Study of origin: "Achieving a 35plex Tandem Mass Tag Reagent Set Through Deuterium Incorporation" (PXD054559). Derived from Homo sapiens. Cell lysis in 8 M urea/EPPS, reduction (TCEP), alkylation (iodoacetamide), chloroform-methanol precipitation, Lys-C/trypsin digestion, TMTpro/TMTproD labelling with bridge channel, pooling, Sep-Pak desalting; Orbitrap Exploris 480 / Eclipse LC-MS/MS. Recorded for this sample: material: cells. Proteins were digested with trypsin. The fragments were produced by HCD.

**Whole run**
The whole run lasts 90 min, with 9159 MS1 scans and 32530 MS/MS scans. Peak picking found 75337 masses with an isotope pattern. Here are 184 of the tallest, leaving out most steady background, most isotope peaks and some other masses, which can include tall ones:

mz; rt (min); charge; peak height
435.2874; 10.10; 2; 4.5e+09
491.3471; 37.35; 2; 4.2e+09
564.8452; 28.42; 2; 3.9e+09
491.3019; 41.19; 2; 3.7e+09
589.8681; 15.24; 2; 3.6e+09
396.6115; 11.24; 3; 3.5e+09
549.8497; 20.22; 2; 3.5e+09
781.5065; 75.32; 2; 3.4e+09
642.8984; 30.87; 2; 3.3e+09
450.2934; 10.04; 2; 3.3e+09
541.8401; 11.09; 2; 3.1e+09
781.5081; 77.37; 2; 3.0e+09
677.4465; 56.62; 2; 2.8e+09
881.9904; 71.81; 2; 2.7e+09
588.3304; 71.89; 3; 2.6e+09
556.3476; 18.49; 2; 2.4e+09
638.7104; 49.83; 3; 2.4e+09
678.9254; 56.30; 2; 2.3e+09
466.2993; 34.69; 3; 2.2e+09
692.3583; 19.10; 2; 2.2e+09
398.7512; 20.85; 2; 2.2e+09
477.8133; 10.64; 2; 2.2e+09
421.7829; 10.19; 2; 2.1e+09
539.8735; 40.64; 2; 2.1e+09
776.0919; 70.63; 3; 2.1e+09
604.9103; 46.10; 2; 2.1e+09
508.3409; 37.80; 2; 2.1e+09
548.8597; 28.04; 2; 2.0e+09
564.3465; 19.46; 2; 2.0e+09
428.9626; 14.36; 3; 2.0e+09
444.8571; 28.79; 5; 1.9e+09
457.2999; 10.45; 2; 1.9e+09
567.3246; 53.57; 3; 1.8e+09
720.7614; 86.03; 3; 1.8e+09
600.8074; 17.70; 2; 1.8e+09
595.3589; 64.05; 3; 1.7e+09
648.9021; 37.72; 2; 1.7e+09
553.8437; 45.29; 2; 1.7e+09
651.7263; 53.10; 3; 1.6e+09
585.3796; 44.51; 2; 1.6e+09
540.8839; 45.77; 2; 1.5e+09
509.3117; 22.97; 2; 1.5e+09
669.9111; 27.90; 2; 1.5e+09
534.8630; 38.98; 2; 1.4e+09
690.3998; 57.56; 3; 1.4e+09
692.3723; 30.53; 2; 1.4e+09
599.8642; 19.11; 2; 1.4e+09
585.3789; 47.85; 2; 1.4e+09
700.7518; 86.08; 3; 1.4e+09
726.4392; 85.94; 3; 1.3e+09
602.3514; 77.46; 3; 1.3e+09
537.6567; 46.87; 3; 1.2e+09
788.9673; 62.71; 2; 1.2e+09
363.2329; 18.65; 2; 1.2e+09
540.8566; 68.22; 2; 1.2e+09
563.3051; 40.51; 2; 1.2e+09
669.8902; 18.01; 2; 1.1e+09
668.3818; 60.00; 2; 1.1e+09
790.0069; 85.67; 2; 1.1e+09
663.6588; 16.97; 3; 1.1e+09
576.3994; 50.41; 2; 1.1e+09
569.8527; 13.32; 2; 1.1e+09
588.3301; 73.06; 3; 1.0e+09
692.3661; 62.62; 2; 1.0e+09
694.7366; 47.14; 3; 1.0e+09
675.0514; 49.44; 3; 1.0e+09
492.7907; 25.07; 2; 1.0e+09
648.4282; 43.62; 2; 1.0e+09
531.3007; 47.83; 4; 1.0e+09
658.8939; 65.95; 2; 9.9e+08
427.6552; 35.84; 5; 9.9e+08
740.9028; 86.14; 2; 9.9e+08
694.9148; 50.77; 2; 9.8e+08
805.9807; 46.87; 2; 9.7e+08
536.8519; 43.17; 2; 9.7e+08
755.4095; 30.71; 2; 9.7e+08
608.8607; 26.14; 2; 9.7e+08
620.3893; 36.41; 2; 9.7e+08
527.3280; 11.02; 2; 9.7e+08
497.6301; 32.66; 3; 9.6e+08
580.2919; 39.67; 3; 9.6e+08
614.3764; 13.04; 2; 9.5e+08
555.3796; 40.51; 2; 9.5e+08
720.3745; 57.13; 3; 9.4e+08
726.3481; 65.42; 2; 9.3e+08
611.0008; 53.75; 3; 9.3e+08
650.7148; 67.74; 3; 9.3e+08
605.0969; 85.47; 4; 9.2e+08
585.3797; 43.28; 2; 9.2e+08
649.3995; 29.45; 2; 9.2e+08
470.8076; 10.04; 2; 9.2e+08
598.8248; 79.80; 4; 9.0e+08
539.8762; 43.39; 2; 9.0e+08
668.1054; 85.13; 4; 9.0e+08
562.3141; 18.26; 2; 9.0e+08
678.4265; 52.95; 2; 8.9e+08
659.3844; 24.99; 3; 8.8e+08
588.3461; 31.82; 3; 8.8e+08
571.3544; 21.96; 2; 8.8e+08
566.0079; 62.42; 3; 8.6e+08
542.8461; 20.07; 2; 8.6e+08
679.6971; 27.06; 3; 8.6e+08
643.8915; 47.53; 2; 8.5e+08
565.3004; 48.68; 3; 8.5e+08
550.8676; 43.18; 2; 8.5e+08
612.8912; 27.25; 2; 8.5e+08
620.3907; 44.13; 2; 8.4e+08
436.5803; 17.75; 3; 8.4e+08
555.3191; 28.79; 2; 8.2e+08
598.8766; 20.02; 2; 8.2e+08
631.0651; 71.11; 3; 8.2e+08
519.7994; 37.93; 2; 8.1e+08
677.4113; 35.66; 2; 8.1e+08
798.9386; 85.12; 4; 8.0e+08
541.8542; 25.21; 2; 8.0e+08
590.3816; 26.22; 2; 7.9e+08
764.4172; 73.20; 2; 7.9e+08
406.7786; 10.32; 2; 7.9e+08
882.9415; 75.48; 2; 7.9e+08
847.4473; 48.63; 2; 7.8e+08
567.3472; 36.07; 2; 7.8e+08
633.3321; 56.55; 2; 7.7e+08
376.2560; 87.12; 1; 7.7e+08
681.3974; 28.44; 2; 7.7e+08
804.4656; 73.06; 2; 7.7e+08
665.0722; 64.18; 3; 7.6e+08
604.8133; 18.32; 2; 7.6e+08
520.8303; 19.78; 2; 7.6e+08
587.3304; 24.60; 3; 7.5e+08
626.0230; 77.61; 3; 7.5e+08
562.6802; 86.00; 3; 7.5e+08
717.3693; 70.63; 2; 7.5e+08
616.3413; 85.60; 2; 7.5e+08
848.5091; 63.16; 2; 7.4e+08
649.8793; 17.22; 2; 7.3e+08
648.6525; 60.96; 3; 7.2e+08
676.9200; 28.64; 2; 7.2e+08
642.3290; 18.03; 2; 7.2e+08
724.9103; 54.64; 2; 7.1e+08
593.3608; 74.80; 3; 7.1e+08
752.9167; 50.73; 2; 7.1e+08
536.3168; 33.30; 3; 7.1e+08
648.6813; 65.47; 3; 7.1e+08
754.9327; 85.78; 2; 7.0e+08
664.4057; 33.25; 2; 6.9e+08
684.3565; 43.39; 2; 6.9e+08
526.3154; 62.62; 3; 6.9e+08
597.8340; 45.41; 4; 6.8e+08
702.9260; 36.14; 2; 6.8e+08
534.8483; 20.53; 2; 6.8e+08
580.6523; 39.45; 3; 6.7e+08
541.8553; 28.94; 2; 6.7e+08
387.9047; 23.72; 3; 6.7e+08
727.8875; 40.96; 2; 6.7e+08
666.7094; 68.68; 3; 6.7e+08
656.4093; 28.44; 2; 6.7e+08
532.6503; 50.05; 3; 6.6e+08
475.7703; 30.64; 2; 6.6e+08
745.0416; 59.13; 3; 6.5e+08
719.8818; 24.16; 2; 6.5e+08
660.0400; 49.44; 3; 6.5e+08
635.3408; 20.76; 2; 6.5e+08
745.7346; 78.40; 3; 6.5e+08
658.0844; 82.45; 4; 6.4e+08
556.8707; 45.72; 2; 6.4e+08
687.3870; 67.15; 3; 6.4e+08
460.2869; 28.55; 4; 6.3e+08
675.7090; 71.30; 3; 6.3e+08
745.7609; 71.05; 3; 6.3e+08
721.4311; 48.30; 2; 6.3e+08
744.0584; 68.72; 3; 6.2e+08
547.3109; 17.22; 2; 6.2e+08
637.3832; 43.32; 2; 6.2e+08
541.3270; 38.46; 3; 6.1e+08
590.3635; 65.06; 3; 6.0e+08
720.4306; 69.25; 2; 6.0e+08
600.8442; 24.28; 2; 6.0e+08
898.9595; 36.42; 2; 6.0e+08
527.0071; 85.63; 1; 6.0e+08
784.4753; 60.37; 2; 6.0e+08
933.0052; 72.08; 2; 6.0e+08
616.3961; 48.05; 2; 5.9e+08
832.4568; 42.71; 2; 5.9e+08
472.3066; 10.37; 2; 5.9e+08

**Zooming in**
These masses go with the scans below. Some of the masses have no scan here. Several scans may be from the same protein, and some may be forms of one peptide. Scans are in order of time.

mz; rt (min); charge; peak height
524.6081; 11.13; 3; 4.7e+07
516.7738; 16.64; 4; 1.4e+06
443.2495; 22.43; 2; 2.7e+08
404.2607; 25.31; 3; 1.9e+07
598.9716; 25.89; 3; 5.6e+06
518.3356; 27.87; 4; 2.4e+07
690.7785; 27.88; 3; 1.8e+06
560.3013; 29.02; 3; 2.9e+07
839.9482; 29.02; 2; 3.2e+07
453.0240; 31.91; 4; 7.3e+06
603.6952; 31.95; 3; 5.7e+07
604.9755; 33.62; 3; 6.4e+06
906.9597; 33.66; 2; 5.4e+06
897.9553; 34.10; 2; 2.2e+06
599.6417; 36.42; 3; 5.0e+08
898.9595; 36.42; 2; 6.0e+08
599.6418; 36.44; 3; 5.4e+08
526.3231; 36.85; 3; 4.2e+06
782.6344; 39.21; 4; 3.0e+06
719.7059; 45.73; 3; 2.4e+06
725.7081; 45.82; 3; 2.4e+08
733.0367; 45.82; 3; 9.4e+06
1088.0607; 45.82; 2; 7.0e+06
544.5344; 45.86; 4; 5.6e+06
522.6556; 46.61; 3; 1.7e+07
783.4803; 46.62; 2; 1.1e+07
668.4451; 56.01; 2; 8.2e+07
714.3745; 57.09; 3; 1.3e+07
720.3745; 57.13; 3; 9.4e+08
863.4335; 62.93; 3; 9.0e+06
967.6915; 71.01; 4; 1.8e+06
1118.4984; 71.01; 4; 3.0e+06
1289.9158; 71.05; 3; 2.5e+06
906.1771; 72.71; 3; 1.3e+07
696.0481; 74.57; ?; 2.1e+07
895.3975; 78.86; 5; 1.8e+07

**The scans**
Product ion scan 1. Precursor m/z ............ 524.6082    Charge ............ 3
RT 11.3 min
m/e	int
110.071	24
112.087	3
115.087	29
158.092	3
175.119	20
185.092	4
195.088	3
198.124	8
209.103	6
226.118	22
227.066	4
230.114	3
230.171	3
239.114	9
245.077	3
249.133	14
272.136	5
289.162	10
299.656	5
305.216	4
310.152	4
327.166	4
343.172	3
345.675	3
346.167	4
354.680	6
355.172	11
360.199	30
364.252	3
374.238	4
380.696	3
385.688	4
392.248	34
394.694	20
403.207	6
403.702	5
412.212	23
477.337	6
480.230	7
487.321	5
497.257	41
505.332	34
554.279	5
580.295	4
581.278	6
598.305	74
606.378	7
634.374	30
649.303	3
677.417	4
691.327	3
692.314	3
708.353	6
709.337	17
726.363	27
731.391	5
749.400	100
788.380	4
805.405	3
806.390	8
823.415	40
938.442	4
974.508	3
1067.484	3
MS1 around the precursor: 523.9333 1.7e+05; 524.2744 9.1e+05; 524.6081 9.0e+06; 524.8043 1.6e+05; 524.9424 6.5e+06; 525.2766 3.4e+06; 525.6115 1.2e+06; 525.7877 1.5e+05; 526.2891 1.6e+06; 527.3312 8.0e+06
Candidate sequences: {"[+304.2071]-SLEDPQTHANR": 0.99}
Source protein: Heat shock protein HSP 90-alpha (HSP90AA1, P07900)
Explained peaks: 110.071 (H immonium), 112.087 (R-17 immonium), 158.092 (y1-17), 175.119 (y1), 198.124 (internal PQ-28), 209.103 (internal HA), 226.118 (internal PQ), 227.066 (internal ED-18), 230.114 (internal QT), 239.114 (internal TH), 245.077 (internal ED), 249.133 (y4^2), 272.136 (y2-17), 289.162 (y2), 299.656 (y5^2), 305.216 (tag ion), 310.152 (internal THA), 327.166 (internal PQT), 343.172 (y3-17), 354.680 (y6-18^2), 355.172 (y6-17^2), 360.199 (y3), 364.252 (a1), 392.248 (b1), 403.207 (y7-18^2), 403.702 (y7-17^2), 412.212 (y7^2), 477.337 (a2), 480.230 (y4-17), 487.321 (b2-18), 497.257 (y4), 505.332 (b2), 580.295 (y5-18), 581.278 (y5-17), 598.305 (y5), 606.378 (a3), 634.374 (b3), 649.303 (internal PQTHAN), 708.353 (y6-18), 709.337 (y6-17), 726.363 (y6), 731.391 (b4-18), 749.400 (b4), 805.405 (y7-18), 806.390 (y7-17), 823.415 (y7), 938.442 (y8), 974.508 (b6), 1067.484 (y9)

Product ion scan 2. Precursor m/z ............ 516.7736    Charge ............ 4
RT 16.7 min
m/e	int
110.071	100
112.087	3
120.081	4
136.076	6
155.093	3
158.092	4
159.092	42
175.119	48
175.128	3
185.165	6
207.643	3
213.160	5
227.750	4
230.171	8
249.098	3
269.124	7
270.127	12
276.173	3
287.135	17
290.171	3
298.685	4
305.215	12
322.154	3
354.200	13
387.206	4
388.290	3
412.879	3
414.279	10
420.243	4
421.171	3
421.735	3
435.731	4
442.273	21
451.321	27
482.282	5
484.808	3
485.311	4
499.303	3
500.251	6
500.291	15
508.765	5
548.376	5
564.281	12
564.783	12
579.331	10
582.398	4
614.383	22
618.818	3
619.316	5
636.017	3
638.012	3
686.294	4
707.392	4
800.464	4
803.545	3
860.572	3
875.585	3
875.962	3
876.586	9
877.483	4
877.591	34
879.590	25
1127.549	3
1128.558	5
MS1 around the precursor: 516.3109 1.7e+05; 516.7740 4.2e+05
Candidate sequences: {"[+304.2071]-HHQYEQHWYK[+304.2071]": 0.99}
Source protein: Chromodomain-helicase-DNA-binding protein 2 (CHD2, O14647)
Explained peaks: 110.071 (H immonium), 136.076 (Y immonium), 159.092 (W immonium), 290.171 (b2^2), 305.215 (tag ion), 354.200 (b3^2), 414.279 (a1), 421.171 (internal QYE), 435.731 (b4^2), 442.273 (b1), 451.321 (y1), 500.251 (b5^2), 564.281 (b6^2), 564.783 (b6^2+i), 579.331 (b2), 614.383 (y2), 707.392 (b3), 800.464 (y3), 1127.549 (b6)

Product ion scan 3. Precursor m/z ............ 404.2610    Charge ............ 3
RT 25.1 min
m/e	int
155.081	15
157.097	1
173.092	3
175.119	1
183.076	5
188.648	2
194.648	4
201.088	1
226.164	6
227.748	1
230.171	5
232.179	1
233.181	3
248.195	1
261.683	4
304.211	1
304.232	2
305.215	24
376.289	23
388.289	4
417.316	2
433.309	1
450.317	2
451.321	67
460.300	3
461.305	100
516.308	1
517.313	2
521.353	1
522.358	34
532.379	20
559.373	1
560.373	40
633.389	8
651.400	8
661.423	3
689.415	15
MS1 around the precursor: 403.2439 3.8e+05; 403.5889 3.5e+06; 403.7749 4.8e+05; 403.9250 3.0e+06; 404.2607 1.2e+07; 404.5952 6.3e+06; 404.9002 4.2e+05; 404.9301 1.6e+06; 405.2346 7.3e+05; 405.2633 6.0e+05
Candidate sequences: no reliable match

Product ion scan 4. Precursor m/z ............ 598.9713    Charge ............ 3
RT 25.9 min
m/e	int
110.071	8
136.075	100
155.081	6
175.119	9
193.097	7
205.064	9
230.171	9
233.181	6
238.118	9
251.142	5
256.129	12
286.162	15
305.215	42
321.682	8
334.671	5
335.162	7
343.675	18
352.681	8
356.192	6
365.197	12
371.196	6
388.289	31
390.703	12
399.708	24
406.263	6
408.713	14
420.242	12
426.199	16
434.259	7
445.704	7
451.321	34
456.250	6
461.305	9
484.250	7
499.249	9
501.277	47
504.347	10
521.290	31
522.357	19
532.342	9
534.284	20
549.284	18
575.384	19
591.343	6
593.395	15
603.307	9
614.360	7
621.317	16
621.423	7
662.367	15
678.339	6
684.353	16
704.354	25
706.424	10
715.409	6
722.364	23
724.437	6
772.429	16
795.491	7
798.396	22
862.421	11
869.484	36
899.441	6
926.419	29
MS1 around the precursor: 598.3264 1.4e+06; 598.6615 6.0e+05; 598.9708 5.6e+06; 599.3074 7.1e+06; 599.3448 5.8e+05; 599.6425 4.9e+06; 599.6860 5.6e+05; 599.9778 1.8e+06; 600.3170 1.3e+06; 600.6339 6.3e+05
Candidate sequences: unassigned

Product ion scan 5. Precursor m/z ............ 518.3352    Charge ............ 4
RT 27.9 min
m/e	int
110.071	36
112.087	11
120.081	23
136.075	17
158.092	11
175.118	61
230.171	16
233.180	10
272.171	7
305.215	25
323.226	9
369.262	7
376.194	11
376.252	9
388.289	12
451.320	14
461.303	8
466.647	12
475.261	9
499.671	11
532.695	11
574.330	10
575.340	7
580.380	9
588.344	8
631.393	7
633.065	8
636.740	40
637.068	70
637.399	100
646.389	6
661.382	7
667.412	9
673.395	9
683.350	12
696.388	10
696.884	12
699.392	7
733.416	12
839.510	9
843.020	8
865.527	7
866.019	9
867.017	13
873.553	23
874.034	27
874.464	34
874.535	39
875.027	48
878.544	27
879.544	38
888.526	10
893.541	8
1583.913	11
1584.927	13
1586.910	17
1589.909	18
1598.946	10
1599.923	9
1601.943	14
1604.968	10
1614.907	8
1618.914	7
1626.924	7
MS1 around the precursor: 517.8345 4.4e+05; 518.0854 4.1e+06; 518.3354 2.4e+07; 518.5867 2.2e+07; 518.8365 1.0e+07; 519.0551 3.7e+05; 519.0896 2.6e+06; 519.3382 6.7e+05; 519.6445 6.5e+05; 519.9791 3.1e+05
Candidate sequences: {"[+304.2071]-K[+304.2071]VEK[+304.2071]VVVSNR": 0.90}
Source protein: Heat shock protein HSP 90-alpha (HSP90AA1, P07900)
Explained peaks: 112.087 (R-17 immonium), 158.092 (y1-17), 175.118 (y1), 305.215 (tag ion), 369.262 (b1^2), 376.194 (y3), 466.647 (b4^3), 475.261 (y4), 499.671 (b5^3), 532.695 (b6^3), 574.330 (y5), 667.412 (y9^2), 673.395 (y6)

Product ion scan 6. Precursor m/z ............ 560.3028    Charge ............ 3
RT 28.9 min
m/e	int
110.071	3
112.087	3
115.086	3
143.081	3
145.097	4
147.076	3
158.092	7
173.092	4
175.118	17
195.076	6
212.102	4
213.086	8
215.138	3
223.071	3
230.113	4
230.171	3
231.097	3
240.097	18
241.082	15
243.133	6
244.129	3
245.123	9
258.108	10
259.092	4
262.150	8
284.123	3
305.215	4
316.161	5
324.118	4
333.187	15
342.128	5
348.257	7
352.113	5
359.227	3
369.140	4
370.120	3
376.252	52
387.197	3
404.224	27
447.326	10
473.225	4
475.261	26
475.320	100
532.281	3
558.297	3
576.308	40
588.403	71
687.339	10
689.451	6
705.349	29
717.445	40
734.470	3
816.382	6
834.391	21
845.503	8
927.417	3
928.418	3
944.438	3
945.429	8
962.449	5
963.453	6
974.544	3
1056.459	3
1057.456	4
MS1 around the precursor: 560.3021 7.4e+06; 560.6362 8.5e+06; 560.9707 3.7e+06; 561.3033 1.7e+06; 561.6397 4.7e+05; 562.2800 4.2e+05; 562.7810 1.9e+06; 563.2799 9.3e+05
Candidate sequences: {"[+304.2071]-AVLEQEETAAASR": 0.99}
Source protein: Band 4.1-like protein 3 (EPB41L3, Q9Y2J2)
Explained peaks: 112.087 (R-17 immonium), 115.086 (internal AA-28), 143.081 (internal AA), 145.097 (internal TA-28), 158.092 (y1-17), 173.092 (internal TA), 175.118 (y1), 212.102 (internal AAS-18), 213.086 (internal ET-18), 215.138 (internal LE-28), 230.113 (internal AAS), 231.097 (internal ET), 240.097 (internal EQ-18), 241.082 (internal EE-18), 243.133 (internal LE), 244.129 (internal TAA), 245.123 (y2-17), 258.108 (internal EQ), 259.092 (internal EE), 262.150 (y2), 305.215 (tag ion), 316.161 (y3-17), 333.187 (y3), 348.257 (a1), 376.252 (b1), 387.197 (y4-17), 404.224 (y4), 447.326 (a2), 475.261 (y5), 475.320 (b2), 558.297 (y6-18), 576.308 (y6), 588.403 (b3), 687.339 (y7-18), 689.451 (a4), 705.349 (y7), 717.445 (b4), 816.382 (y8-18), 834.391 (y8), 845.503 (b5), 944.438 (y9-18), 945.429 (y9-17), 962.449 (y9), 963.453 (y9+i), 974.544 (b6)

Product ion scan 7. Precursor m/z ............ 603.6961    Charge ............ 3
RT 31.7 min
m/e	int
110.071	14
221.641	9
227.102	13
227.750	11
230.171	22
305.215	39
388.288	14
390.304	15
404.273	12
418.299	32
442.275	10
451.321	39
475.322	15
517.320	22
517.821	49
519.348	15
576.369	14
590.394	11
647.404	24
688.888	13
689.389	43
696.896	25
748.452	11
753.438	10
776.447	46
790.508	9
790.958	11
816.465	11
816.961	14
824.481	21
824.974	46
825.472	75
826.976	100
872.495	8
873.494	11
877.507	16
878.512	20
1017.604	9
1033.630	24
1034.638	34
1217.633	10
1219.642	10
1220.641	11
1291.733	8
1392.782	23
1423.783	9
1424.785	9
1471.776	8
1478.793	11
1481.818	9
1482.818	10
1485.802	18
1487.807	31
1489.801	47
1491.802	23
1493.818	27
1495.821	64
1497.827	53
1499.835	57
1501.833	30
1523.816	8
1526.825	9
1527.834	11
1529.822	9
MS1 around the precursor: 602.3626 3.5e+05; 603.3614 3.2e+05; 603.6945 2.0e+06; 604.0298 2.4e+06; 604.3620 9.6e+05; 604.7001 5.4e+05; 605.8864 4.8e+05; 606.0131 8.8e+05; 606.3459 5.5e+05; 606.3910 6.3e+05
Candidate sequences: {"[+304.2071]-LTQEPESIRK[+304.2071]": 0.99}
Source protein: Clathrin light chain B (CLTB, P09497)
Explained peaks: 305.215 (tag ion), 390.304 (a1), 404.273 (y4^2), 418.299 (b1), 451.321 (y1), 517.320 (y6^2), 519.348 (b2), 590.394 (y2-17), 647.404 (b3), 748.452 (a4), 776.447 (b4), 790.508 (y4-17), 873.494 (b5), 1033.630 (y6)

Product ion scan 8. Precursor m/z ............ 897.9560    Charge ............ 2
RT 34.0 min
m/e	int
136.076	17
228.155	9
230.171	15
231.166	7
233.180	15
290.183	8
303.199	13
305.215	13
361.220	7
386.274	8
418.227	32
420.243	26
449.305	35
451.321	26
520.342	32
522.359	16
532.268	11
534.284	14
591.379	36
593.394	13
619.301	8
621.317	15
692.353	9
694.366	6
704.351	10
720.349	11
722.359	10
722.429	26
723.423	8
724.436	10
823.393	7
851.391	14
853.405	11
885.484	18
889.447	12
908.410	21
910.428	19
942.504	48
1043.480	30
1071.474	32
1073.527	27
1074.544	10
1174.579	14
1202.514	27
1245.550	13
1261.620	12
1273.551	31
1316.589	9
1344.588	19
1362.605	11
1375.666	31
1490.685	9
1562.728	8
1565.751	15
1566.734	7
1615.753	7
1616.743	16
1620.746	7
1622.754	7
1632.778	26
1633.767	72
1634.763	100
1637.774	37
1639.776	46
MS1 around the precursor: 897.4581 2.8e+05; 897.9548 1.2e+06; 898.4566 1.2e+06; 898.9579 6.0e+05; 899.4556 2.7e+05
Candidate sequences: none found

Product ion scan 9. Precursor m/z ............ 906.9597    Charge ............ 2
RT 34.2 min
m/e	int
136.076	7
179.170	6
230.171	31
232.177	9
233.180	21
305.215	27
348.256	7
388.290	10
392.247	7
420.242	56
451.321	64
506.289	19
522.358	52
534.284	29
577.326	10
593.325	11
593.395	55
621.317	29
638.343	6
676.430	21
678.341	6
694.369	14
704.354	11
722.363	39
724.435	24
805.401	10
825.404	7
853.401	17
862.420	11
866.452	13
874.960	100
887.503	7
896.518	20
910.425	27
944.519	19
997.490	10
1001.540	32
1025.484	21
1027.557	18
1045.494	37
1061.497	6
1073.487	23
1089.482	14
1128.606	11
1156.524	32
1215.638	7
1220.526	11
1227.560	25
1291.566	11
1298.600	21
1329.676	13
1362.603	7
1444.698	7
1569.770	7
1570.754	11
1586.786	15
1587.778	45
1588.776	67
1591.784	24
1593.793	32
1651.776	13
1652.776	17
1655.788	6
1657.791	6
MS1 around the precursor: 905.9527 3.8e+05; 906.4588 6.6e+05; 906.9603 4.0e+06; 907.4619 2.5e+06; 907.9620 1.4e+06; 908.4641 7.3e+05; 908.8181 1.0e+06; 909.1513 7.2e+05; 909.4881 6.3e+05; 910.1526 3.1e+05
Candidate sequences: {"[+304.2071]-DNSTM[+15.9949]GYMAAK[+304.2071]": 0.98}
Source protein: Heat shock protein HSP 90-alpha (HSP90AA1, P07900)
Explained peaks: 136.076 (Y immonium), 305.215 (tag ion), 392.247 (a1), 420.242 (b1), 451.321 (y1), 506.289 (a2), 522.358 (y2), 534.284 (b2), 593.325 (a3), 593.395 (y3), 621.317 (b3), 694.369 (a4), 704.354 (b4-18), 722.363 (b4), 724.435 (y4), 805.401 (b5-64), 862.420 (b6-64), 874.960 (precursor-64^2), 887.503 (y5), 944.519 (y6), 1025.484 (b7-64), 1027.557 (y7-64), 1061.497 (a7), 1089.482 (b7), 1128.606 (y8-64), 1156.524 (b8-64), 1215.638 (y9-64), 1220.526 (b8), 1227.560 (b9-64), 1291.566 (b9), 1298.600 (b10-64), 1329.676 (y10-64), 1362.603 (b10)

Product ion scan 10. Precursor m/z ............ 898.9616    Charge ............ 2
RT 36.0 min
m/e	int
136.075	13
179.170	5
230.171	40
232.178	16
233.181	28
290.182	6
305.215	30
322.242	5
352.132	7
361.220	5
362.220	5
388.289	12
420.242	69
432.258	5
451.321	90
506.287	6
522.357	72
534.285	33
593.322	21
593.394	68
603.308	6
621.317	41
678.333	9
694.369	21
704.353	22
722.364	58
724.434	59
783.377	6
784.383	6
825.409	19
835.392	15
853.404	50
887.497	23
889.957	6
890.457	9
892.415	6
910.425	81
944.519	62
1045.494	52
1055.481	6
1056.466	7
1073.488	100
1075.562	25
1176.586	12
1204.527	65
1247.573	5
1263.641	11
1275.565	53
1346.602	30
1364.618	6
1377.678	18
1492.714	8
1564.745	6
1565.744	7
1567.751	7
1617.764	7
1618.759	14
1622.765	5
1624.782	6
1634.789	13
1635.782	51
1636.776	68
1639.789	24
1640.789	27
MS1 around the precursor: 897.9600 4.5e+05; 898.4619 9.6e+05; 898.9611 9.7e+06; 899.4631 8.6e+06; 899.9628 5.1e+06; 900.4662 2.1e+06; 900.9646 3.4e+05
Compared with scan 9, this peptide measures about 16.00 Da lighter. The peaks in common include that scan's b3, b4, y1, y2, y3, y4, y5 and y6. Moved by the same mass: that scan's b7 to 1073.488, b8 to 1204.527, b9 to 1275.565, b10 to 1346.602.
Candidate sequences: {"[+304.2071]-DNSTMGYMAAK[+304.2071]": 0.99}
Source protein: Heat shock protein HSP 90-alpha (HSP90AA1, P07900)
Explained peaks: 136.075 (Y immonium), 305.215 (tag ion), 352.132 (internal MGY), 420.242 (b1), 451.321 (y1), 506.287 (a2), 522.357 (y2), 534.285 (b2), 593.322 (a3), 593.394 (y3), 603.308 (b3-18), 621.317 (b3), 694.369 (a4), 704.353 (b4-18), 722.364 (b4), 724.434 (y4), 825.409 (a5), 835.392 (b5-18), 853.404 (b5), 887.497 (y5), 889.957 (precursor-18^2), 890.457 (precursor-18^2+i), 892.415 (b6-18), 910.425 (b6), 944.519 (y6), 1045.494 (a7), 1055.481 (b7-18), 1056.466 (b7-17), 1073.488 (b7), 1075.562 (y7), 1204.527 (b8), 1247.573 (a9), 1263.641 (y9), 1275.565 (b9), 1346.602 (b10), 1377.678 (y10)

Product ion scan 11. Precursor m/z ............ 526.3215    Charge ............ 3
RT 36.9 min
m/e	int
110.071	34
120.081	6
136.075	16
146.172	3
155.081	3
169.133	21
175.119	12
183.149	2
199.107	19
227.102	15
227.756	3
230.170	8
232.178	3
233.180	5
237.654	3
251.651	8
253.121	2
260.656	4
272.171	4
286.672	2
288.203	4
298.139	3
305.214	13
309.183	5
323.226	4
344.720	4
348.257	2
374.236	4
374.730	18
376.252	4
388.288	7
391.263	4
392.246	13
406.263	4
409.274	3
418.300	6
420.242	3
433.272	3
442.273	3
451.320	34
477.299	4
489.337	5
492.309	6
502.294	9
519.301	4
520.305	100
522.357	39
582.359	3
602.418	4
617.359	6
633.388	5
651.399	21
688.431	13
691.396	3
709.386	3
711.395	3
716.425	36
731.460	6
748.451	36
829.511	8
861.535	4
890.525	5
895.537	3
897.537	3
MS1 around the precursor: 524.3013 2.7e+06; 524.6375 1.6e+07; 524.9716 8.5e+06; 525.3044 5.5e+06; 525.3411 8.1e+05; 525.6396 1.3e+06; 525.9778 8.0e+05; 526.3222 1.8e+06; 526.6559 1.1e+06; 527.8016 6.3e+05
Candidate sequences: {"[+304.2071]-SQPVLPEAK[+304.2071]": 0.99}
Source protein: Chromodomain-helicase-DNA-binding protein 2 (CHD2, O14647)
Explained peaks: 199.107 (internal PE-28), 227.102 (internal PE), 298.139 (internal PEA), 305.214 (tag ion), 374.730 (y4^2), 392.246 (b1), 451.320 (y1), 492.309 (a2), 502.294 (b2-18), 520.305 (b2), 522.357 (y2), 617.359 (b3), 633.388 (y3-18), 651.399 (y3), 688.431 (a4), 716.425 (b4), 748.451 (y4), 829.511 (b5), 861.535 (y5)

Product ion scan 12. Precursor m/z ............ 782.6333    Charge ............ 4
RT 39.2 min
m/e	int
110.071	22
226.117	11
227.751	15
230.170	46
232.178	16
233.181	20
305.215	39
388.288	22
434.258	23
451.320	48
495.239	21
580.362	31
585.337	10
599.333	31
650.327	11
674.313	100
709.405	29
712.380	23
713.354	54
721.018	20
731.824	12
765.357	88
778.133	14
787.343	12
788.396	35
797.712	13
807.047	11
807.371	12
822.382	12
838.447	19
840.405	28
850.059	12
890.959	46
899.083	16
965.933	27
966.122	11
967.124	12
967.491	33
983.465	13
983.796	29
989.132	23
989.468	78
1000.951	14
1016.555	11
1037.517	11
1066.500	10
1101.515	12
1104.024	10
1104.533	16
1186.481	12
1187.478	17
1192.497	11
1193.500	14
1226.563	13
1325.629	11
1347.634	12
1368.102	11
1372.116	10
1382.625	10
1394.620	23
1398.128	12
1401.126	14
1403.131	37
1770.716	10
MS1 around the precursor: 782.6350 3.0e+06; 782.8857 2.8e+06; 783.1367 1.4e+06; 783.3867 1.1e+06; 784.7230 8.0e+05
Candidate sequences: {"[+304.2071]-ESEDK[+304.2071]PEIEDVGSDEEEEK[+304.2071] plus a sodium ion in place of a proton (+21.982 Da), site not determined": 0.90}
Source protein: Heat shock protein HSP 90-alpha (HSP90AA1, P07900)
Explained peaks: 305.215 (tag ion), 434.258 (b1), 451.320 (y1), 495.239 (y5^2), 580.362 (y2), 599.333 (b5^2), 650.327 (b3), 674.313 (y9^2), 709.405 (y3), 712.380 (b7^2), 731.824 (y10^2), 765.357 (b4), 778.133 (precursor-18^4), 787.343 (y11-18^2), 788.396 (y15^3), 838.447 (y4), 890.959 (b10^2), 965.933 (y14^2), 989.468 (y5)

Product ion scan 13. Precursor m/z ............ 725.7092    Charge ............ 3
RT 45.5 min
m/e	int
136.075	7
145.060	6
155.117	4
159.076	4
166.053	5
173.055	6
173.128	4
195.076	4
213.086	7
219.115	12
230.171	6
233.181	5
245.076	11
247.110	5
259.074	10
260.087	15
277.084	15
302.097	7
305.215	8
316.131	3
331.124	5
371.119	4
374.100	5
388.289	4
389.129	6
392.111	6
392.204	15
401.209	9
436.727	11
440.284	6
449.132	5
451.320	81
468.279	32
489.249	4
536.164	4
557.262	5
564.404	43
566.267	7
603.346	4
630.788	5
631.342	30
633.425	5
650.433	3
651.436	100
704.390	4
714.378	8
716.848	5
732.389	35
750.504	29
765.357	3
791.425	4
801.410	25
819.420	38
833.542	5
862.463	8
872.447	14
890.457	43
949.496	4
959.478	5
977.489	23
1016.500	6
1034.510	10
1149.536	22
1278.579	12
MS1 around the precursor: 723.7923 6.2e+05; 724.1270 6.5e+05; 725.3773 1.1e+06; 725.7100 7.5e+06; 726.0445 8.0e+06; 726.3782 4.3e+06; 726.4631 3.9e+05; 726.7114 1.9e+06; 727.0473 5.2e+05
Candidate sequences: {"[+304.2071]-YYTSASGDEM[+15.9949]VSLK[+304.2071]": 0.99}
Source protein: Heat shock protein HSP 90-alpha (HSP90AA1, P07900)
Explained peaks: 136.075 (Y immonium), 145.060 (internal SG), 159.076 (internal SA), 173.055 (internal GD), 219.115 (internal M[+15.9949]V-28), 245.076 (internal DE), 247.110 (internal M[+15.9949]V), 259.074 (internal EM[+15.9949]-18), 260.087 (internal SGD), 277.084 (internal EM[+15.9949]), 302.097 (internal GDE), 305.215 (tag ion), 331.124 (internal ASGD), 374.100 (internal DEM[+15.9949]-18), 389.129 (internal SGDE), 392.111 (internal DEM[+15.9949]), 440.284 (a1), 449.132 (internal GDEM[+15.9949]), 451.320 (y1), 468.279 (b1), 564.404 (y2), 603.346 (a2), 631.342 (b2), 633.425 (y3-18), 651.436 (y3), 704.390 (a3), 714.378 (b3-18), 732.389 (b3), 750.504 (y4), 791.425 (a4), 801.410 (b4-18), 819.420 (b4), 833.542 (y5-64), 862.463 (a5), 872.447 (b5-18), 890.457 (b5), 949.496 (a6), 959.478 (b6-18), 977.489 (b6), 1016.500 (b7-18), 1034.510 (b7), 1149.536 (b8), 1278.579 (b9)

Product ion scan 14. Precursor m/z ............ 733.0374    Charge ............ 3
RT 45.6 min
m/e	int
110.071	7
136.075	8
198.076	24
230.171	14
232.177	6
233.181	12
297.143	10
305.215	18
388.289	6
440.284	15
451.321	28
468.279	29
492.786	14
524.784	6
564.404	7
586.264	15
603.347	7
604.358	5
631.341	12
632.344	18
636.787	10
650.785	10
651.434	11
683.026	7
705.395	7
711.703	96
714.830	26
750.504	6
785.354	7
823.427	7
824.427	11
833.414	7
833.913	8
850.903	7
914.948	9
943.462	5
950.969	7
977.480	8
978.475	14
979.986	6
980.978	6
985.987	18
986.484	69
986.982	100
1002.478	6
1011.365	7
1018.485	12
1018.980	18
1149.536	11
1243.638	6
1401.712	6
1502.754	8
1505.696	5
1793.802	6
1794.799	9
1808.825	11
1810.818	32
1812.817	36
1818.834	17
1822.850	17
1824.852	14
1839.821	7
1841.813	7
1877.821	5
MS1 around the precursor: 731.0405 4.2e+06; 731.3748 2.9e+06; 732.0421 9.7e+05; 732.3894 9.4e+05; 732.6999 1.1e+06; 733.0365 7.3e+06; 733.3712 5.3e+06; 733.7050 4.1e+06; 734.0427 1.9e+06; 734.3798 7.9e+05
Candidate sequences: not identified

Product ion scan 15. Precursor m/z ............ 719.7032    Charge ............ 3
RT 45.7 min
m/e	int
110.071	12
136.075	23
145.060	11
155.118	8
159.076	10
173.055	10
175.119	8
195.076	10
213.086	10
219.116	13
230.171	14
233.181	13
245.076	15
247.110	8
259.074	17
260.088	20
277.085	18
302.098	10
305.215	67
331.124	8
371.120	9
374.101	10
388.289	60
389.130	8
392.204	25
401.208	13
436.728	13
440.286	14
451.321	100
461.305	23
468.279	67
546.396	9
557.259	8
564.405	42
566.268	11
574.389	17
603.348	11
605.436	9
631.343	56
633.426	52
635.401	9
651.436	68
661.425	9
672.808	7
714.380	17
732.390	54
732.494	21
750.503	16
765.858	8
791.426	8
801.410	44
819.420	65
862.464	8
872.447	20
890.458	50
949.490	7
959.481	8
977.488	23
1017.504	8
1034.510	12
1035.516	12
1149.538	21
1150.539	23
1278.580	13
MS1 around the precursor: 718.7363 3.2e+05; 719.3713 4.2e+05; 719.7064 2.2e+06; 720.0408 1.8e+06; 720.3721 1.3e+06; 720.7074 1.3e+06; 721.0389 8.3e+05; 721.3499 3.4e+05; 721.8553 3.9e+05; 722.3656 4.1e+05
Candidate sequences: no reliable match

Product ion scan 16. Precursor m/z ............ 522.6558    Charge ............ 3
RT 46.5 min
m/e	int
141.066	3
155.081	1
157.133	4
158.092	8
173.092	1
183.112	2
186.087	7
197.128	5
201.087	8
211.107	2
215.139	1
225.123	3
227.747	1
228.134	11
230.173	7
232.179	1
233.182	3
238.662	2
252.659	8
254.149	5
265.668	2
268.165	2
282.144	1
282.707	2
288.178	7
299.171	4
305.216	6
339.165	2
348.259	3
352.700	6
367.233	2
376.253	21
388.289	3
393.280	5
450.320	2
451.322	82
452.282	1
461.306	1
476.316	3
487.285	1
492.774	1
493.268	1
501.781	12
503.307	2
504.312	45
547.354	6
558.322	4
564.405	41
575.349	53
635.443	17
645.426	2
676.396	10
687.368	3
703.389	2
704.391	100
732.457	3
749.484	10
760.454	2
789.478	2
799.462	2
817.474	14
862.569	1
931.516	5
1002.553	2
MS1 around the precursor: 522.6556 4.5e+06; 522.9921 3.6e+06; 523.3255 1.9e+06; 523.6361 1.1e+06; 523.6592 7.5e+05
Candidate sequences: {"[+304.2071]-AQAELNALK[+304.2071]": 0.99}
Source protein: Tumor susceptibility gene 101 protein (TSG101, Q99816)
Explained peaks: 158.092 (internal NA-28), 173.092 (internal AE-28), 186.087 (internal NA), 201.087 (internal AE), 228.134 (internal LN), 282.707 (y2^2), 299.171 (internal LNA), 305.216 (tag ion), 348.259 (a1), 376.253 (b1), 451.322 (y1), 476.316 (a2), 487.285 (b2-17), 504.312 (b2), 547.354 (a3), 558.322 (b3-17), 564.405 (y2), 575.349 (b3), 635.443 (y3), 676.396 (a4), 687.368 (b4-17), 704.391 (b4), 732.457 (y4-17), 749.484 (y4), 789.478 (a5), 799.462 (b5-18), 817.474 (b5), 862.569 (y5), 931.516 (b6), 1002.553 (b7)

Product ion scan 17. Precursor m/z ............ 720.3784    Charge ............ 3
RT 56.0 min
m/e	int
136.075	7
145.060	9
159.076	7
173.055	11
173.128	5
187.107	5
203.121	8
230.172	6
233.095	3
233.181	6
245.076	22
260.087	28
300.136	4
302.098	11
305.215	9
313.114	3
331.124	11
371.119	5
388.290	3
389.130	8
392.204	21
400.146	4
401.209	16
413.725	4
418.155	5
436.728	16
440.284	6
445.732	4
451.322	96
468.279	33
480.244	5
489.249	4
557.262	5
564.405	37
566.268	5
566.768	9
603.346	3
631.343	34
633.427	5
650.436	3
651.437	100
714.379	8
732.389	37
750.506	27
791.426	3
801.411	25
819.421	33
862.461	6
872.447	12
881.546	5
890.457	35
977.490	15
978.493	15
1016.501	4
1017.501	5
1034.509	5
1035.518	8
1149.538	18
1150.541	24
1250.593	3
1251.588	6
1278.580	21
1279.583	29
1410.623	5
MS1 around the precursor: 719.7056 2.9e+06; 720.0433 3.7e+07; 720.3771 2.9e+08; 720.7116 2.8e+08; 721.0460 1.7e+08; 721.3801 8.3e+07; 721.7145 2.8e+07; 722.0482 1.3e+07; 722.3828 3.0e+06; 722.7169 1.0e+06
Against scan 13, the neutral mass is about 15.99 Da lighter. Shared peaks include that scan's b6, b7, b8, b9, y1, y2, y3 and y4.
Candidate sequences: {"[+304.2071]-YYTSASGDEMVSLK[+304.2071]": 0.99}
Source protein: Heat shock protein HSP 90-alpha (HSP90AA1, P07900)
Explained peaks: 136.075 (Y immonium), 145.060 (internal SG), 159.076 (internal SA), 173.055 (internal GD), 187.107 (internal VS), 245.076 (internal DE), 260.087 (internal SGD), 302.098 (internal GDE), 305.215 (tag ion), 331.124 (internal ASGD), 389.130 (internal SGDE), 440.284 (a1), 451.322 (y1), 468.279 (b1), 564.405 (y2), 603.346 (a2), 631.343 (b2), 633.427 (y3-18), 651.437 (y3), 714.379 (y11^2), 732.389 (b3), 750.506 (y4), 791.426 (a4), 801.411 (b4-18), 819.421 (b4), 862.461 (a5), 872.447 (b5-18), 881.546 (y5), 890.457 (b5), 977.490 (b6), 978.493 (b6+i), 1016.501 (b7-18), 1017.501 (b7-18+i), 1034.509 (b7), 1149.538 (b8), 1150.541 (b8+i), 1250.593 (a9), 1278.580 (b9), 1279.583 (b9+i)

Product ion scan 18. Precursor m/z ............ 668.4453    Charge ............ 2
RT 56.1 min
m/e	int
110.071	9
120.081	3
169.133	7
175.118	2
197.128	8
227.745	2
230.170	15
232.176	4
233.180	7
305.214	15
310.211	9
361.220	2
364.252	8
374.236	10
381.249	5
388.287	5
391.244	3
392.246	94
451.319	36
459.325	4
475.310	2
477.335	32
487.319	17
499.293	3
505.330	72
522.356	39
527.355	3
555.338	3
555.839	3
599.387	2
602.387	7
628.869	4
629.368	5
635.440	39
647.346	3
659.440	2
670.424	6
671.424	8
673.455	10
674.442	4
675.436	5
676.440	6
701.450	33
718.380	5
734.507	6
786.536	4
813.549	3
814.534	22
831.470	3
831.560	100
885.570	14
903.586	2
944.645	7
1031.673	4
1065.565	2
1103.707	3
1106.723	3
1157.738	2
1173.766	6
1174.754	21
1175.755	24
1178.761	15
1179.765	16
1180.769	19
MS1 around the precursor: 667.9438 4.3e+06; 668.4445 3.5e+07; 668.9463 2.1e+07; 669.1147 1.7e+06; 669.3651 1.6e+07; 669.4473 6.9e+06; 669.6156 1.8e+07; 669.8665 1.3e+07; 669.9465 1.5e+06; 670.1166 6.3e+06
Candidate sequences: {"[+304.2071]-SIPVLAK[+304.2071]": 0.50, "[+304.2071]-SLPVLAK[+304.2071]": 0.50}
Source protein: Ubiquitin-conjugating enzyme E2 variant 2 (UBE2V2, Q15819) (or a close relative)
Explained peaks for the leading candidate: 169.133 (internal PV-28), 197.128 (internal PV), 305.214 (tag ion), 310.211 (internal IPV), 364.252 (a1), 381.249 (internal PVLA), 392.246 (b1), 451.319 (y1), 477.335 (a2), 487.319 (b2-18), 505.330 (b2), 522.356 (y2), 602.387 (b3), 635.440 (y3), 659.440 (precursor-18^2), 673.455 (a4), 701.450 (b4), 734.507 (y4), 786.536 (a5), 814.534 (b5), 831.560 (y5), 885.570 (b6), 944.645 (y6)

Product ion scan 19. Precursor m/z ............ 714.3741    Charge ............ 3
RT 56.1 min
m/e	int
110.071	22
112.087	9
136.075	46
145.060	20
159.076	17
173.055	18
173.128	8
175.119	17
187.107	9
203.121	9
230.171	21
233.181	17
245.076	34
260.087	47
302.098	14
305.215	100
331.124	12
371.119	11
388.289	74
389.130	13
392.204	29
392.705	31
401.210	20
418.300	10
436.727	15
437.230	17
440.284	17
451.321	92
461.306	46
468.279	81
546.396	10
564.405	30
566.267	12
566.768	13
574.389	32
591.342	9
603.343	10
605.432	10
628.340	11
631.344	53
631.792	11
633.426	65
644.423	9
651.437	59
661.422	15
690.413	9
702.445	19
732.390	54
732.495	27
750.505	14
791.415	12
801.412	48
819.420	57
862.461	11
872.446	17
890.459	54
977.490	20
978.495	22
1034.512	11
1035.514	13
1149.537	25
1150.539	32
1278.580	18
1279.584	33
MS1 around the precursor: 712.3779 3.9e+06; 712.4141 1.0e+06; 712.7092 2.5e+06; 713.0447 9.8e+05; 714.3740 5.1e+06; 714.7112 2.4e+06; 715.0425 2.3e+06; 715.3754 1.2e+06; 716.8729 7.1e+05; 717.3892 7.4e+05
Candidate sequences: unknown

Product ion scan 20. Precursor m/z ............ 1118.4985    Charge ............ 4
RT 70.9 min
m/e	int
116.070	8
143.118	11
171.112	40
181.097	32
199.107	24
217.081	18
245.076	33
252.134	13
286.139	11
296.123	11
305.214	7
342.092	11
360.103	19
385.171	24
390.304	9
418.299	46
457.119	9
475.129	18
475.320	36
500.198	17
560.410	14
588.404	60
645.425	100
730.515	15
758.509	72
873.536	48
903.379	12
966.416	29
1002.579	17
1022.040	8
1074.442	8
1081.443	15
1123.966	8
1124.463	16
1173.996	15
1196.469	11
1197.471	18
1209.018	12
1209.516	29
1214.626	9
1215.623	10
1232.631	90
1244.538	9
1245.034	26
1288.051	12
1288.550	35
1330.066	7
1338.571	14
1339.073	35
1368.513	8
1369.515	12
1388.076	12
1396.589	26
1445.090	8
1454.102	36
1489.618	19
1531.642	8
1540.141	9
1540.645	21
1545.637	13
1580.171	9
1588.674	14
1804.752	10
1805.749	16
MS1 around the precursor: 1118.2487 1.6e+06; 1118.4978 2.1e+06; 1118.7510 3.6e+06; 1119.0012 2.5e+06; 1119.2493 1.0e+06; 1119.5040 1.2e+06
Candidate sequences: {"[+304.2071]-LGLGIDEDDPTADDTSAAVTEEM[+15.9949]PPLEGDDDTSRMEEVD": 0.90}
Source protein: Heat shock protein HSP 90-alpha (HSP90AA1, P07900)
Explained peaks: 143.118 (internal GL-28), 171.112 (internal GL), 181.097 (internal PT-18), 199.107 (internal PT), 217.081 (internal DT), 245.076 (internal DE), 286.139 (internal GID), 305.214 (tag ion), 342.092 (internal DED-18), 360.103 (internal DED), 385.171 (internal DPTA), 390.304 (a1), 418.299 (b1), 475.129 (internal DEDD), 475.320 (b2), 500.198 (internal PTADD), 560.410 (a3), 588.404 (b3), 645.425 (b4), 730.515 (a5), 758.509 (b5), 873.536 (b6), 966.416 (y8), 1002.579 (b7), 1081.443 (y9), 1196.469 (y10), 1214.626 (b9-18), 1215.623 (b9-18+i), 1232.631 (b9), 1368.513 (y12), 1369.515 (y12+i), 1804.752 (y16), 1805.749 (y16+i)

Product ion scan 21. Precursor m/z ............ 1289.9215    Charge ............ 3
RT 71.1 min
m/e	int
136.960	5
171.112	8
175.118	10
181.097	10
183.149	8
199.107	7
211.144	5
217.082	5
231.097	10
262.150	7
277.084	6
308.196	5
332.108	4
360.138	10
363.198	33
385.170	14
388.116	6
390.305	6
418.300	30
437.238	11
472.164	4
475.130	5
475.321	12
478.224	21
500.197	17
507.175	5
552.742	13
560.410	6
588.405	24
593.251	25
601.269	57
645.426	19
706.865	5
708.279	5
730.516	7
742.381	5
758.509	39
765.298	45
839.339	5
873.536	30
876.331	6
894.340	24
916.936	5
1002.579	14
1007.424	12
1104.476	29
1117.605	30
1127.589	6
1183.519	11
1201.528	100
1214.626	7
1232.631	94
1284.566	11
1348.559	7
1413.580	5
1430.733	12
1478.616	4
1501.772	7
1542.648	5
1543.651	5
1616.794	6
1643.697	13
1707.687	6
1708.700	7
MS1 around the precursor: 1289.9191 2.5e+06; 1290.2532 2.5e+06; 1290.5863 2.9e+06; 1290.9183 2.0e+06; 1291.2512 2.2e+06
Against scan 20, this peptide measures about 603.22 Da lighter. Shared peaks include that scan's b1, b2, b3, b4, b5, b6, b7 and b9. Moved by the same mass: that scan's y8 to 363.198 (y3 here), y9 to 478.224 (y4 here), y10 to 593.251 (y5 here), y12 to 765.298 (y7 here), y16 to 1201.528 (y11 here).
Candidate sequences: {"[+304.2071]-LGLGIDEDDPTADDTSAAVTEEM[+15.9949]PPLEGDDDTSR": 0.99}
Source protein: Heat shock protein HSP 90-alpha (HSP90AA1, P07900)
Explained peaks: 171.112 (internal GL), 175.118 (y1), 181.097 (internal PT-18), 183.149 (internal PL-28), 199.107 (internal PT), 211.144 (internal PL), 217.082 (internal DT), 231.097 (internal TE), 262.150 (y2), 277.084 (internal EM[+15.9949]), 308.196 (internal PPL), 332.108 (internal DDT), 360.138 (internal TEE), 363.198 (y3), 385.170 (internal DPTA), 390.305 (a1), 418.300 (b1), 437.238 (internal PPLE), 475.130 (internal DEDD), 475.321 (b2), 478.224 (y4), 500.197 (internal PTADD), 507.175 (internal TEEM[+15.9949]), 552.742 (y10^2), 560.410 (a3), 588.405 (b3), 593.251 (y5), 601.269 (y11^2), 645.426 (b4), 708.279 (y6), 730.516 (a5), 758.509 (b5), 765.298 (y7), 873.536 (b6), 876.331 (y8-18), 894.340 (y8), 1002.579 (b7), 1007.424 (y9), 1104.476 (y10), 1117.605 (b8), 1183.519 (y11-18), 1201.528 (y11), 1214.626 (b9-18), 1232.631 (b9), 1284.566 (y12-64), 1348.559 (y12), 1430.733 (b11), 1501.772 (b12), 1542.648 (y14-64), 1543.651 (y14-64+i), 1616.794 (b13), 1643.697 (y15-64), 1707.687 (y15), 1708.700 (y15+i)

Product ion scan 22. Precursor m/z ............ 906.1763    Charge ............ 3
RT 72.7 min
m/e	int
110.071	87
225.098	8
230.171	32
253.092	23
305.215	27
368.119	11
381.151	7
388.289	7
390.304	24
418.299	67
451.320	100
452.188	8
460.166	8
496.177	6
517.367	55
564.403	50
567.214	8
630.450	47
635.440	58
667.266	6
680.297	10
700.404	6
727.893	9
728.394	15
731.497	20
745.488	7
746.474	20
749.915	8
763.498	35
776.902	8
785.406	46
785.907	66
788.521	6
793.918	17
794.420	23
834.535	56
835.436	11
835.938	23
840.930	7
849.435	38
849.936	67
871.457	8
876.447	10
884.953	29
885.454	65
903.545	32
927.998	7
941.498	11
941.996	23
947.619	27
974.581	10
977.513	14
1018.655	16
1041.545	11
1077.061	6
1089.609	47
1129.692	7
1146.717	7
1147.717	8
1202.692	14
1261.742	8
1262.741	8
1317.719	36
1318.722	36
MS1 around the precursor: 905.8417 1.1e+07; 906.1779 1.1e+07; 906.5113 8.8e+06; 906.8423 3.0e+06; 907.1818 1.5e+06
Candidate sequences: {"[+304.2071]-IVITGDADIDHDQALAQAIK[+304.2071] picked at isotope +1": 0.90}
Source protein: Band 4.1-like protein 3 (EPB41L3, Q9Y2J2)
Explained peaks: 110.071 (H immonium), 225.098 (internal DH-28), 253.092 (internal DH), 305.215 (tag ion), 368.119 (internal DHD), 381.151 (internal HDQ), 390.304 (a1), 418.299 (b1), 451.320 (y1), 452.188 (internal HDQA), 496.177 (internal DHDQ), 517.367 (b2), 564.403 (y2), 630.450 (b3), 635.440 (y3), 727.893 (b11^2), 728.394 (b11^2+i), 731.497 (b4), 745.488 (y4-18), 746.474 (y4-17), 763.498 (y4), 785.406 (b12^2), 785.907 (b12^2+i), 788.521 (b5), 834.535 (y5), 840.930 (b13-17^2), 849.435 (b13^2), 849.936 (b13^2+i), 876.447 (b14-17^2), 884.953 (b14^2), 885.454 (b14^2+i), 903.545 (b6), 941.498 (b15^2), 941.996 (b15^2+i), 947.619 (y6), 974.581 (b7), 1018.655 (y7), 1089.609 (b8), 1129.692 (y8-17), 1146.717 (y8), 1147.717 (y8+i), 1202.692 (b9), 1261.742 (y9), 1262.741 (y9+i), 1317.719 (b10), 1318.722 (b10+i)

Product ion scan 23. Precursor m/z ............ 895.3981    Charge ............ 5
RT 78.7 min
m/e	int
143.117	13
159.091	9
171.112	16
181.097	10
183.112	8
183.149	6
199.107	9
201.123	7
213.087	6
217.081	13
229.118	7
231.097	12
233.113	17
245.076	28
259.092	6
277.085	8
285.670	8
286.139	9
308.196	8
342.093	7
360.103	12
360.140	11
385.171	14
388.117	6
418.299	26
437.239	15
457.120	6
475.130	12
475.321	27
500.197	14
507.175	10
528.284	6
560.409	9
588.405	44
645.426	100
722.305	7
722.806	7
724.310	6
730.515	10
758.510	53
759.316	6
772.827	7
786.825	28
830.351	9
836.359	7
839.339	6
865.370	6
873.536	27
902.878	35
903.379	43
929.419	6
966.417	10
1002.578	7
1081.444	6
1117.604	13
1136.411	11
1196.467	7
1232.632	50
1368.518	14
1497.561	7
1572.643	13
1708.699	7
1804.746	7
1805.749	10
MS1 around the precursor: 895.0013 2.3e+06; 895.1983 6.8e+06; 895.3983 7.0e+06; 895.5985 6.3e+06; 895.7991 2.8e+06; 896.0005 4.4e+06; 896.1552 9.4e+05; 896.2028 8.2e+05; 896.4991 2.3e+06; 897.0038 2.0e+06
Candidate sequences: {"[+304.2071]-LGLGIDEDDPTADDTSAAVTEEM[+15.9949]PPLEGDDDTSRMEEVD picked at isotope +2": 0.90}
Source protein: Heat shock protein HSP 90-alpha (HSP90AA1, P07900)
Explained peaks: 143.117 (internal GL-28), 171.112 (internal GL), 181.097 (internal PT-18), 183.112 (internal VT-18), 199.107 (internal PT), 201.123 (internal VT), 213.087 (internal DP), 217.081 (internal DT), 229.118 (internal ID), 231.097 (internal TE), 233.113 (y2), 245.076 (internal DE), 259.092 (internal EE), 277.085 (internal EM[+15.9949]), 286.139 (internal GID), 308.196 (internal PPL), 342.093 (internal DED-18), 360.103 (internal DED), 360.140 (internal TEE), 385.171 (internal DPTA), 418.299 (b1), 437.239 (internal PPLE), 475.130 (internal DEDD), 475.321 (b2), 500.197 (internal PTADD), 507.175 (internal TEEM[+15.9949]), 560.409 (a3), 588.405 (b3), 645.426 (b4), 730.515 (a5), 758.510 (b5), 865.370 (y7), 873.536 (b6), 902.878 (y16^2), 903.379 (y16^2+i), 966.417 (y8), 1002.578 (b7), 1081.444 (y9), 1117.604 (b8), 1196.467 (y10), 1232.632 (b9), 1368.518 (y12), 1497.561 (y13), 1804.746 (y16), 1805.749 (y16+i)

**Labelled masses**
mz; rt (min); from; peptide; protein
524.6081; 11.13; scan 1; [+304.2071]-SLEDPQTHANR; HSP90AA1
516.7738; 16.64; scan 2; [+304.2071]-HHQYEQHWYK[+304.2071]; CHD2
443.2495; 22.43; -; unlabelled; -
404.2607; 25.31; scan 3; unlabelled; -
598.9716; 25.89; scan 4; unlabelled; -
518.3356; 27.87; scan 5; [+304.2071]-K[+304.2071]VEK[+304.2071]VVVSNR; HSP90AA1
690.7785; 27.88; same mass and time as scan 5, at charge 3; [+304.2071]-K[+304.2071]VEK[+304.2071]VVVSNR; HSP90AA1
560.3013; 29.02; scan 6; [+304.2071]-AVLEQEETAAASR; EPB41L3
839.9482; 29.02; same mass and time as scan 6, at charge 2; [+304.2071]-AVLEQEETAAASR; EPB41L3
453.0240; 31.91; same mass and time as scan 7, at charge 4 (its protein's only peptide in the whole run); [+304.2071]-LTQEPESIRK[+304.2071]; CLTB (rests on one peptide)
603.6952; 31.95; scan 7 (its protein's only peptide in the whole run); [+304.2071]-LTQEPESIRK[+304.2071]; CLTB (rests on one peptide)
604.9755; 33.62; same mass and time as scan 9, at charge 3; [+304.2071]-DNSTM[+15.9949]GYMAAK[+304.2071]; HSP90AA1
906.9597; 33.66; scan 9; [+304.2071]-DNSTM[+15.9949]GYMAAK[+304.2071]; HSP90AA1
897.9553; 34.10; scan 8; unlabelled; -
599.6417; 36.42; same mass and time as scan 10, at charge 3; [+304.2071]-DNSTMGYMAAK[+304.2071]; HSP90AA1
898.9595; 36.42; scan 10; [+304.2071]-DNSTMGYMAAK[+304.2071]; HSP90AA1
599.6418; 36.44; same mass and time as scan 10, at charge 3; [+304.2071]-DNSTMGYMAAK[+304.2071]; HSP90AA1
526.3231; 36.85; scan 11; [+304.2071]-SQPVLPEAK[+304.2071]; CHD2
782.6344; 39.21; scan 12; [+304.2071]-ESEDK[+304.2071]PEIEDVGSDEEEEK[+304.2071] plus a sodium ion in place of a proton (+21.982 Da), site not determined; HSP90AA1
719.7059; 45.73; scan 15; unlabelled; -
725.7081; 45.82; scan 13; [+304.2071]-YYTSASGDEM[+15.9949]VSLK[+304.2071]; HSP90AA1
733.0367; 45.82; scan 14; unlabelled; -
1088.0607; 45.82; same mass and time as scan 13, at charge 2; [+304.2071]-YYTSASGDEM[+15.9949]VSLK[+304.2071]; HSP90AA1
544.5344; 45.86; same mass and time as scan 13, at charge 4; [+304.2071]-YYTSASGDEM[+15.9949]VSLK[+304.2071]; HSP90AA1
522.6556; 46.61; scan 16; [+304.2071]-AQAELNALK[+304.2071]; TSG101
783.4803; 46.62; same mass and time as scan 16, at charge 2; [+304.2071]-AQAELNALK[+304.2071]; TSG101
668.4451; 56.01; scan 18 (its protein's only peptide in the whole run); [+304.2071]-SIPVLAK[+304.2071] (I or L uncertain); UBE2V2 (or a close relative) (rests on one peptide)
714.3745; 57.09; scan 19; unlabelled; -
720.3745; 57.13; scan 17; [+304.2071]-YYTSASGDEMVSLK[+304.2071]; HSP90AA1
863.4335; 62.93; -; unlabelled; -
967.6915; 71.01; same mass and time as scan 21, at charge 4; [+304.2071]-LGLGIDEDDPTADDTSAAVTEEM[+15.9949]PPLEGDDDTSR; HSP90AA1
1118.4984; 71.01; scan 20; [+304.2071]-LGLGIDEDDPTADDTSAAVTEEM[+15.9949]PPLEGDDDTSRMEEVD; HSP90AA1
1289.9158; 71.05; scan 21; [+304.2071]-LGLGIDEDDPTADDTSAAVTEEM[+15.9949]PPLEGDDDTSR; HSP90AA1
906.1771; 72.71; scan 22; [+304.2071]-IVITGDADIDHDQALAQAIK[+304.2071] picked at isotope +1; EPB41L3
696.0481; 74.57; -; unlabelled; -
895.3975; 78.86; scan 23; [+304.2071]-LGLGIDEDDPTADDTSAAVTEEM[+15.9949]PPLEGDDDTSRMEEVD picked at isotope +2; HSP90AA1

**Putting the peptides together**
- Scans 1, 5, 9, 10, 12, 13, 17, 20, 21 and 23: 7 peptides of Heat shock protein HSP 90-alpha (HSP90AA1, P07900). These scans cover residues 251-269, 465-478, 582-591, 621-631, 677-687 and 694-732 of its 732 residues.
- Scans 2 and 11: 2 peptides of Chromodomain-helicase-DNA-binding protein 2 (CHD2, O14647). These scans cover residues 75-83 and 1662-1671 of its 1828 residues.
- Scans 6 and 22: 2 peptides of Band 4.1-like protein 3 (EPB41L3, Q9Y2J2). These scans cover residues 912-924 and 1039-1058 of its 1087 residues.